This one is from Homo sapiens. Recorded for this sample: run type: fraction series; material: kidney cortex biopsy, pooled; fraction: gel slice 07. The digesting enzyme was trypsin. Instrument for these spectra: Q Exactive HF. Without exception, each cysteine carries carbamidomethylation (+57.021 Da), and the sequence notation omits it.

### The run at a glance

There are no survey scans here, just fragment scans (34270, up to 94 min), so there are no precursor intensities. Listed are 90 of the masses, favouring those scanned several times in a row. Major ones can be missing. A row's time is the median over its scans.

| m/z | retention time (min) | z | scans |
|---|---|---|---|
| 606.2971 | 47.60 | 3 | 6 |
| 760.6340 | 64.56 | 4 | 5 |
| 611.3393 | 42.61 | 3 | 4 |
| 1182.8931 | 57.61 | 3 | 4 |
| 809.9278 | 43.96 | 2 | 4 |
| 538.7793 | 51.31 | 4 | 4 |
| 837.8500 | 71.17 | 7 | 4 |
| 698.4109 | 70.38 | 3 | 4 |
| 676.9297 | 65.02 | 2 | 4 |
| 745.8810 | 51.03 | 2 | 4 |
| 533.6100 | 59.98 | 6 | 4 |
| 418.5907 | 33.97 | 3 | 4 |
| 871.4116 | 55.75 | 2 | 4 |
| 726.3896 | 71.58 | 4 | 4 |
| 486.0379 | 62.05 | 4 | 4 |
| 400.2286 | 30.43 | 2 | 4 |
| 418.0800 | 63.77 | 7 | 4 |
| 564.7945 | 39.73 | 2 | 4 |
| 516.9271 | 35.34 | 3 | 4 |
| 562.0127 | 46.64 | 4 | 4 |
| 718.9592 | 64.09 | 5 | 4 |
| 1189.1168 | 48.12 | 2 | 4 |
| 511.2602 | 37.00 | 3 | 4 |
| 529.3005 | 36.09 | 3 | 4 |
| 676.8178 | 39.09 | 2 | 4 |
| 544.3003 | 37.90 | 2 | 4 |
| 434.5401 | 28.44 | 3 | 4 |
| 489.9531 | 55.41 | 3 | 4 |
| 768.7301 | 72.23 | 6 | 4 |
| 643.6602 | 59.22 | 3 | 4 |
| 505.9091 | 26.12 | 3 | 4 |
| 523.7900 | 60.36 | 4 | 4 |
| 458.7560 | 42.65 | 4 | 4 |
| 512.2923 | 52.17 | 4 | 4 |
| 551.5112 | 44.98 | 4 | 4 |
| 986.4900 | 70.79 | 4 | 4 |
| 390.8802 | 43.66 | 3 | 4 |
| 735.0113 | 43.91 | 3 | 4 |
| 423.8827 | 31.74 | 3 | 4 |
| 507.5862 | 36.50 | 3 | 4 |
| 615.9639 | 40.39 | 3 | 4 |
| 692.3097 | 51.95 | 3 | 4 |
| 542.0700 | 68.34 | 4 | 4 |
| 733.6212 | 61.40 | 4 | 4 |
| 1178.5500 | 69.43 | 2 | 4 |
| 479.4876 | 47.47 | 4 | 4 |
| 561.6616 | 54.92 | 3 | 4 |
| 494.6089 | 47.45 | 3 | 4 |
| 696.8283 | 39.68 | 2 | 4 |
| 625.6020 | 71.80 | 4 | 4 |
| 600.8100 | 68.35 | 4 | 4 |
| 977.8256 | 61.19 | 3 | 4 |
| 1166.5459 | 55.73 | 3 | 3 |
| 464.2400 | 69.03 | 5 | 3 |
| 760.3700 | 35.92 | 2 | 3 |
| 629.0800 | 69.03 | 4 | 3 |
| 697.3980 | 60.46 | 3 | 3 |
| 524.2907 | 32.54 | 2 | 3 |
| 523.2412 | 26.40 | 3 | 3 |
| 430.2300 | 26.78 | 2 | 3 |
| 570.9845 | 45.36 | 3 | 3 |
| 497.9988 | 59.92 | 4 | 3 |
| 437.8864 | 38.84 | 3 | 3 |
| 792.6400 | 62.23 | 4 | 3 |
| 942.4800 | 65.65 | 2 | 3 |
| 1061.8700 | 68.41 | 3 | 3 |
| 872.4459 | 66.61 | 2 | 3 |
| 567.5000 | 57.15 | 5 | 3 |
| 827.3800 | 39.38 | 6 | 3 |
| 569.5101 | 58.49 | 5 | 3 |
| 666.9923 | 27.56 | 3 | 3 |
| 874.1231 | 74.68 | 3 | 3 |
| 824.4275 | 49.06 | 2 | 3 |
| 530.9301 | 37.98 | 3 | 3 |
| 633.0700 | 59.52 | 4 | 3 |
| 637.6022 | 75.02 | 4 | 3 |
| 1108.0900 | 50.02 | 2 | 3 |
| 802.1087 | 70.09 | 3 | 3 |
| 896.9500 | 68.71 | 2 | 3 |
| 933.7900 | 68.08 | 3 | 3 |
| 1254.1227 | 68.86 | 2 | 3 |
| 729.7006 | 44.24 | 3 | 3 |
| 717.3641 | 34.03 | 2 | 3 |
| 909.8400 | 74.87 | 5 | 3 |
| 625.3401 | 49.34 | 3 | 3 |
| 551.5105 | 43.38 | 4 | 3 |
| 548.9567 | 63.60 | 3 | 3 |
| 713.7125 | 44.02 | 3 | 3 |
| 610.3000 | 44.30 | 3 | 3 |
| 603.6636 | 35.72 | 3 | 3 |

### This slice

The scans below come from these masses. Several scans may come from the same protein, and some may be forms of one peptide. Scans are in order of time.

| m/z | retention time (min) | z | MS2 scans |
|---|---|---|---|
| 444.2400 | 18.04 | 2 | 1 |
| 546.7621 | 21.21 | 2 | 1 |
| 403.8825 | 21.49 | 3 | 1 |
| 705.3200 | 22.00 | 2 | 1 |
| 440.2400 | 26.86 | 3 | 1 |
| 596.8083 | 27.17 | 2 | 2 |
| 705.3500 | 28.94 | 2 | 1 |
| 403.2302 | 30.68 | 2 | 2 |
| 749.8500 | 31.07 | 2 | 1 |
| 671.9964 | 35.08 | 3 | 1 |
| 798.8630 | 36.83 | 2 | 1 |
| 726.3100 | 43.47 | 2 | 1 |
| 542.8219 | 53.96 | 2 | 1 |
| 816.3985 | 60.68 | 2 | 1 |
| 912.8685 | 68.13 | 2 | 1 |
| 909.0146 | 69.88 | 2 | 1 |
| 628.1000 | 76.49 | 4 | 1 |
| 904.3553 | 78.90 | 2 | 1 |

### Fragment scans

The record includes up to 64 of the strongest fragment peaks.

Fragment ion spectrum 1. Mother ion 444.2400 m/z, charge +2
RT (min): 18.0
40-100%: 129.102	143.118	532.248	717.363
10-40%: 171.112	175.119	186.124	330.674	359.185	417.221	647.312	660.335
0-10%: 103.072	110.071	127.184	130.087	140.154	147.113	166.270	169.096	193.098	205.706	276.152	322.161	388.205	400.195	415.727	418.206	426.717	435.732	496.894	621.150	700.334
Assignments: 175.119 y(1)+, 417.221 y(3)+, 532.248 y(4)+, 330.674 y(5)++, 717.363 y(6)+, 359.185 y(6)++, 415.727 y(7)++, 171.112 b(2)+, 400.195 y(3)-NH3+, 322.161 y(5)-NH3++, 700.334 y(6)-NH3+, 143.118 a(2)+, 186.124 internal-GK
Peptide: GLGKDNQR
Certainty: 0.99
From: Alpha-mannosidase 2C1 (MAN2C1, Q9NTJ4)

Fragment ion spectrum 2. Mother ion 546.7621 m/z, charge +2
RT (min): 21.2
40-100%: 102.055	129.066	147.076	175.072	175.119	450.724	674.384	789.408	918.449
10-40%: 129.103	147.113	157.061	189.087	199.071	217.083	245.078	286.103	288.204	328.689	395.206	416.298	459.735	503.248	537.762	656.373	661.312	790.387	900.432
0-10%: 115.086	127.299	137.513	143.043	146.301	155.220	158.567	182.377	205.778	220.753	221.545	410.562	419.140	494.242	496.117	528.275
Assignments: 147.113 y(1)+, 416.298 y(3)+, 674.384 y(5)+, 789.408 y(6)+, 395.206 y(6)++, 918.449 y(7)+, 459.735 y(7)++, 503.248 y(8)++, 175.072 b(2)+, 419.140 b(4)+, 129.103 y(1)-H2O+, 656.373 y(5)-H2O+, 328.689 y(5)-H2O++, 900.432 y(7)-H2O+, 450.724 y(7)-H2O++, 494.242 y(8)-H2O++, 157.061 b(2)-H2O+, 286.103 b(3)-H2O+, 147.076 a(2)+, 537.762 precursor-H2O++, 189.087 internal-SE-CO, 199.071 internal-SE-H2O, 217.083 internal-SE, 245.078 internal-ED, 528.275 internal-EELR, 102.055 immonium E
Peptide: SSEDEELRK
Certainty: 0.99
From: Serine/threonine-protein phosphatase 1 regulatory subunit 10 (PPP1R10, Q96QC0)

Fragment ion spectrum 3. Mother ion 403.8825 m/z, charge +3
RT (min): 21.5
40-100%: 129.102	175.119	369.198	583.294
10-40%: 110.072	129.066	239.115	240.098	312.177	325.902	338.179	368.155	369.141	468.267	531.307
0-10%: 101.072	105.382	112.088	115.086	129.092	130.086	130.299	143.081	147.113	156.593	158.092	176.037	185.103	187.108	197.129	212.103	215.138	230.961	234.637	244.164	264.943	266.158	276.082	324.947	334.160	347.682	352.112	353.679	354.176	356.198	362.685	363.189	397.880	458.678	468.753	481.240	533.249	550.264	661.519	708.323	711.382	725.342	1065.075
Assignments: 175.119 y(1)+, 312.177 y(2)+, 156.593 y(2)++, 369.198 y(3)+, 185.103 y(3)++, 468.267 y(4)+, 234.637 y(4)++, 583.294 y(5)+, 711.382 y(6)+, 356.198 y(6)++, 158.092 y(1)-NH3+, 347.682 y(6)-NH3++, 468.753 y(8)-NH3++, 239.115 b(2)-H2O+, 240.098 b(2)-NH3+, 368.155 b(3)-H2O+, 369.141 b(3)-NH3+, 481.240 b(4)-H2O+, 725.342 b(6)-NH3+, 362.685 b(6)-H2O++, 101.072 a(1)+, 397.880 precursor-H2O+++, 110.072 immonium H, 112.088 immonium R-NH3
Peptide: QQELKDVGHR
Certainty: 0.99
From: Catenin alpha-1 (CTNNA1, P35221)

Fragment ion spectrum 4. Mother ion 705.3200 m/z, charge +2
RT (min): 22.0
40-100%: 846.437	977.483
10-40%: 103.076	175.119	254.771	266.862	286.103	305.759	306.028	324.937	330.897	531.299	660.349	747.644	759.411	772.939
Assignments: 175.119 y(1)+, 531.299 y(4)+, 660.349 y(5)+, 759.411 y(6)+, 846.437 y(7)+, 977.483 y(8)+, 286.103 b(3)-H2O+
Peptide: SSEEMSVENKNR
Certainty: 0.99
From: Serine/threonine-protein phosphatase 4 regulatory subunit 1 (PPP4R1, Q8TF05)

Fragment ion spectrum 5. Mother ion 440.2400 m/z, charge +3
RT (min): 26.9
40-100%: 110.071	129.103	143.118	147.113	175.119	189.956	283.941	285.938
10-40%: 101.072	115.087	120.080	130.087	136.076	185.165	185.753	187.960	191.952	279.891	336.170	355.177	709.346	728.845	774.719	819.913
Assignments: no ion series assigned
Peptide: none found

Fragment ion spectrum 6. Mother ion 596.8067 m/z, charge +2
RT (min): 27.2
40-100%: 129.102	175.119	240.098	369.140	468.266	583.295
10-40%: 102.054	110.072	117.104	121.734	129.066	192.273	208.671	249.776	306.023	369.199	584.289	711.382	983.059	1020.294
Compared with scan 3, this peptide measures about 17.03 Da lighter. The peaks in common include that scan's y(1)+, y(3)+, y(4)+, y(5)+ and y(6)+.
Assignments: 175.119 y(1)+, 369.199 y(3)+, 468.266 y(4)+, 583.295 y(5)+, 711.382 y(6)+, 240.098 b(2)+, 369.140 b(3)+, 102.054 immonium E, 110.072 immonium H
Peptide: (pyro)-QQELKDVGHR
Certainty: 0.99
From: Catenin alpha-1 (CTNNA1, P35221)

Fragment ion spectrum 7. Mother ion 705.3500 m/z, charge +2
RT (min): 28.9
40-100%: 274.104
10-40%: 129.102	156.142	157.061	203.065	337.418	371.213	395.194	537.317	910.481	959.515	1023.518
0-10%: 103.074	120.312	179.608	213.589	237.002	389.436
Assignments: 395.194 y(3)+, 1023.518 y(9)+, 203.065 b(2)+, 274.104 b(3)+, 129.102 y(1)-H2O+, 959.515 y(9)-CH4SO+
Peptide: SDALNSAIDKM(ox)TK
Certainty: 0.90
From: Catenin alpha-1 (CTNNA1, P35221)

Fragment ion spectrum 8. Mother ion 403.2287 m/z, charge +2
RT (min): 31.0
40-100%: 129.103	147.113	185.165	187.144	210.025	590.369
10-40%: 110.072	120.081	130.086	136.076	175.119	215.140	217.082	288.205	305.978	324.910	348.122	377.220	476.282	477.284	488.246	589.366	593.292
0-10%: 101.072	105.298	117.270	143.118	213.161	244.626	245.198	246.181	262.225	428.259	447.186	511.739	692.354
Assignments: 147.113 y(1)+, 246.181 y(2)+, 377.220 y(3)+, 593.292 y(5)+, 692.354 y(6)+, 213.161 b(2)+, 129.103 y(1)-H2O+, 130.086 y(1)-NH3+, 488.246 y(4)-H2O+, 244.626 y(4)-H2O++, 185.165 a(2)+, 348.122 internal-SEM
Peptide: LVSEMVK
Certainty: 0.98
From: Serine/threonine-protein phosphatase 4 regulatory subunit 1 (PPP4R1, Q8TF05)

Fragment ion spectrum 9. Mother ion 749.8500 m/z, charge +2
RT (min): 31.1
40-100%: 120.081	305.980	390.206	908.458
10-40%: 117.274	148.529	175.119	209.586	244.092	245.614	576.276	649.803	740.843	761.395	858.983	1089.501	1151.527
Assignments: 175.119 y(1)+, 390.206 y(3)+, 761.395 y(6)+, 908.458 y(7)+, 1151.527 y(9)+, 576.276 y(9)++, 649.803 y(10)++, 740.843 precursor-H2O++, 244.092 internal-NE, 120.081 immonium F
Peptide: EAFNEFQKDQSR
Certainty: 0.99
From: Phosphorylase b kinase regulatory subunit beta (PHKB, Q93100)

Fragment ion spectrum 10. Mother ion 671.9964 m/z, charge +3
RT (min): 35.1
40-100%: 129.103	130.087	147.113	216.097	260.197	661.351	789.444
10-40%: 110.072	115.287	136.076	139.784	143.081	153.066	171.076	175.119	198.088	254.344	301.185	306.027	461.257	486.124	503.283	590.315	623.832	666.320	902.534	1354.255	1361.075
Assignments: 147.113 y(1)+, 260.197 y(2)+, 503.283 y(5)+, 590.315 y(6)+, 661.351 y(7)+, 789.444 y(8)+, 902.534 y(9)+, 623.832 y(12)++, 216.097 b(2)+, 129.103 y(1)-H2O+, 130.087 y(1)-NH3+, 198.088 b(2)-H2O+, 666.320 precursor-NH3+++, 136.076 immonium Y
Peptide: QSSSTNYTNELKASGGEIK
Certainty: 0.99
From: LIM domain and actin-binding protein 1 (LIMA1, Q9UHB6)

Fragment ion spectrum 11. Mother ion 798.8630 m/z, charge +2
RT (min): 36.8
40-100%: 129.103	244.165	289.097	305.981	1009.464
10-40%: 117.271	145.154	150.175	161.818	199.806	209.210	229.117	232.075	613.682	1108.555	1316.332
Assignments: 244.165 y(2)+, 1009.464 y(9)+, 1108.555 y(10)+, 232.075 b(2)+, 289.097 b(3)+, 129.103 y(1)-H2O+, 229.117 internal-EV
Peptide: ACGAEVGCSNIAYPK
Certainty: 0.90
From: Sodium/mannose cotransporter SLC5A10 (SLC5A10, A0PJK1)

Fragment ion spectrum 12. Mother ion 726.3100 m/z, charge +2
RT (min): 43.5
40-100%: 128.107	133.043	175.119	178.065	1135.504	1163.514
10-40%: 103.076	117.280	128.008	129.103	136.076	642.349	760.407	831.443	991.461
Assignments: 175.119 y(1)+, 760.407 y(7)+, 831.443 y(8)+, 991.461 y(9)+, 1163.514 y(11)+, 133.043 a(1)+
Peptide: CQGDCAGALSWAR
Certainty: 0.90
From: Prominin-2 (PROM2, Q8N271)

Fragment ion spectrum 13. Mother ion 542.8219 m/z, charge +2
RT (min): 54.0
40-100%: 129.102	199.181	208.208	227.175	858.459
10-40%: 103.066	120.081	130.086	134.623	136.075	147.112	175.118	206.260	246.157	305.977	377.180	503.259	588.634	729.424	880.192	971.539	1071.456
Assignments: 175.118 y(1)+, 246.157 y(2)+, 503.259 y(4)+, 729.424 y(6)+, 858.459 y(7)+, 971.539 y(8)+, 227.175 b(2)+, 199.181 a(2)+
Peptide: LLELLQEAR
Certainty: 0.99
From: Prominin-2 (PROM2, Q8N271)

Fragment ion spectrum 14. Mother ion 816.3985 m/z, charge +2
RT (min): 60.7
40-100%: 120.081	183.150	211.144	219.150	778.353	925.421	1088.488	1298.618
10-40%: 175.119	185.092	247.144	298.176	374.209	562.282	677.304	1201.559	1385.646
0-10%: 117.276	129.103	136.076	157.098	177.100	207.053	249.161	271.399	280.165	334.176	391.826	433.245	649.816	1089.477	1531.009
Assignments: 175.119 y(1)+, 562.282 y(4)+, 677.304 y(5)+, 778.353 y(6)+, 925.421 y(7)+, 1088.488 y(8)+, 1201.559 y(9)+, 1298.618 y(10)+, 649.816 y(10)++, 1385.646 y(11)+, 247.144 b(2)+, 334.176 b(3)+, 219.150 a(2)+, 157.098 internal-SP-CO, 183.150 internal-PL-CO, 185.092 internal-SP, 211.144 internal-PL, 280.165 internal-SPL-H2O, 298.176 internal-SPL, 374.209 internal-PLY, 120.081 immonium F, 136.076 immonium Y
Peptide: FVSPLYFTDCNLR
Certainty: 0.99
From: Alpha-mannosidase 2C1 (MAN2C1, Q9NTJ4)

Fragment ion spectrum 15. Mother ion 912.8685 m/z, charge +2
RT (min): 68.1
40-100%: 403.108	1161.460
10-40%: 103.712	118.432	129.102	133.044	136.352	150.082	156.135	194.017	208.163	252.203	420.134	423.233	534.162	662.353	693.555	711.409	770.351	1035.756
Assignments: 423.233 y(3)+, 770.351 y(6)+, 1161.460 y(9)+, 420.134 b(3)+, 403.108 b(3)-NH3+, 133.044 immonium C(cam)
Peptide: QMCMIMMEMTDFTR
Certainty: 0.90
From: Catenin alpha-1 (CTNNA1, P35221) (or a close relative)

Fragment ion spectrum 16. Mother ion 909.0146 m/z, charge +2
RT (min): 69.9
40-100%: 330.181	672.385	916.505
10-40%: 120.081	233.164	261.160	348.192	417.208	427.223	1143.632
Assignments: 672.385 y(6)+, 916.505 y(8)+, 1143.632 y(10)+, 261.160 b(2)+, 348.192 b(3)+, 330.181 b(3)-H2O+, 233.164 a(2)+, 120.081 immonium F
Peptide: FLSVVQLNPFPSELVK
Certainty: 0.90
From: Prominin-2 (PROM2, Q8N271)

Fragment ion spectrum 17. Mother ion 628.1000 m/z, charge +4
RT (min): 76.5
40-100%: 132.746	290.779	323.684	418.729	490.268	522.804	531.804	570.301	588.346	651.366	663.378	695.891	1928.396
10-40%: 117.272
Assignments: 663.378 y(5)+, 531.804 b(9)++, 588.346 b(10)++, 695.891 b(13)++, 323.684 y(5)-NH3++, 522.804 b(9)-H2O++, 651.366 b(12)-H2O++
Peptide: VHVDRLQTLISGAVVEQLDFLR selected as M+1
Certainty: 0.40
Could also be: VHVDRLQTLISGAVVEQ(deam)LDFLR 0.20
From: Phosphorylase b kinase regulatory subunit beta (PHKB, Q93100), if the peptide is right

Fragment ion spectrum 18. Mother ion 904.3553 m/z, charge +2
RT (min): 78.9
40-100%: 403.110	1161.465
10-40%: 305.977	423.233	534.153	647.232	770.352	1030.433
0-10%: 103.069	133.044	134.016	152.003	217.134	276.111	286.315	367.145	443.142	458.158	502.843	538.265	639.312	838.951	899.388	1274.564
Compared with scan 15, the neutral mass is about 17.03 Da lighter. Recurring here: scan 15's y(3)+, y(6)+ and y(9)+. Moved by the same mass: that scan's b(3)+ to 403.110.
Assignments: 423.233 y(3)+, 538.265 y(4)+, 639.312 y(5)+, 770.352 y(6)+, 899.388 y(7)+, 1030.433 y(8)+, 1161.465 y(9)+, 1274.564 y(10)+, 403.110 b(3)+, 534.153 b(4)+, 647.232 b(5)+, 133.044 immonium C(cam)
Peptide: (pyro)-QMCMIMMEMTDFTR
Certainty: 0.99
From: Catenin alpha-1 (CTNNA1, P35221) (or a close relative)

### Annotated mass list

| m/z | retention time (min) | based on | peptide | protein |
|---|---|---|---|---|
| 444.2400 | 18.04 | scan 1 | GLGKDNQR | MAN2C1 |
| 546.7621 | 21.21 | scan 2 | SSEDEELRK | PPP1R10 |
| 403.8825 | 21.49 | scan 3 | QQELKDVGHR | CTNNA1 |
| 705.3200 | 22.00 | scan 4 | SSEEMSVENKNR | PPP4R1 |
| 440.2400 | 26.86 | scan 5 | no label | - |
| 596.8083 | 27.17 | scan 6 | (pyro)-QQELKDVGHR | CTNNA1 |
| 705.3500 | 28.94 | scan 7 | SDALNSAIDKM(ox)TK | CTNNA1 |
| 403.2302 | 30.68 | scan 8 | LVSEMVK | PPP4R1 |
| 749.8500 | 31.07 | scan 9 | EAFNEFQKDQSR | PHKB |
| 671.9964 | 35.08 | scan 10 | QSSSTNYTNELKASGGEIK | LIMA1 |
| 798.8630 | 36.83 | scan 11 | ACGAEVGCSNIAYPK | SLC5A10 |
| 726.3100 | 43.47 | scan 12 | CQGDCAGALSWAR | PROM2 |
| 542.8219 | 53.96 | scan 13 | LLELLQEAR | PROM2 |
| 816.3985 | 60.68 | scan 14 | FVSPLYFTDCNLR | MAN2C1 |
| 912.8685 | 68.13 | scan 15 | QMCMIMMEMTDFTR | CTNNA1 (or a close relative) |
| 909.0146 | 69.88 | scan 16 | FLSVVQLNPFPSELVK | PROM2 |
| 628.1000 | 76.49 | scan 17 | VHVDRLQTLISGAVVEQLDFLR selected as M+1 (only a guess) | PHKB, if the peptide is right |
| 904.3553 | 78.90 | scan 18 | (pyro)-QMCMIMMEMTDFTR | CTNNA1 (or a close relative) |

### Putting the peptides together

- Scans 1 and 14: 2 peptides of Alpha-mannosidase 2C1 (MAN2C1, Q9NTJ4). These scans cover residues 20-32 and 201-208 of its 1040 residues.
- Scans 3, 6, 7, 15 and 18: 3 peptides of Catenin alpha-1 (CTNNA1, P35221). These scans cover residues 195-204, 361-373 and 718-731 of its 906 residues. 1 of the peptides could also come from a close relative.
- Scans 4 and 8: 2 peptides of Serine/threonine-protein phosphatase 4 regulatory subunit 1 (PPP4R1, Q8TF05). These scans cover residues 338-349 and 804-810 of its 950 residues.
- Scans 12, 13 and 16: 3 peptides of Prominin-2 (PROM2, Q8N271). These scans cover residues 70-85 and 294-315 of its 834 residues.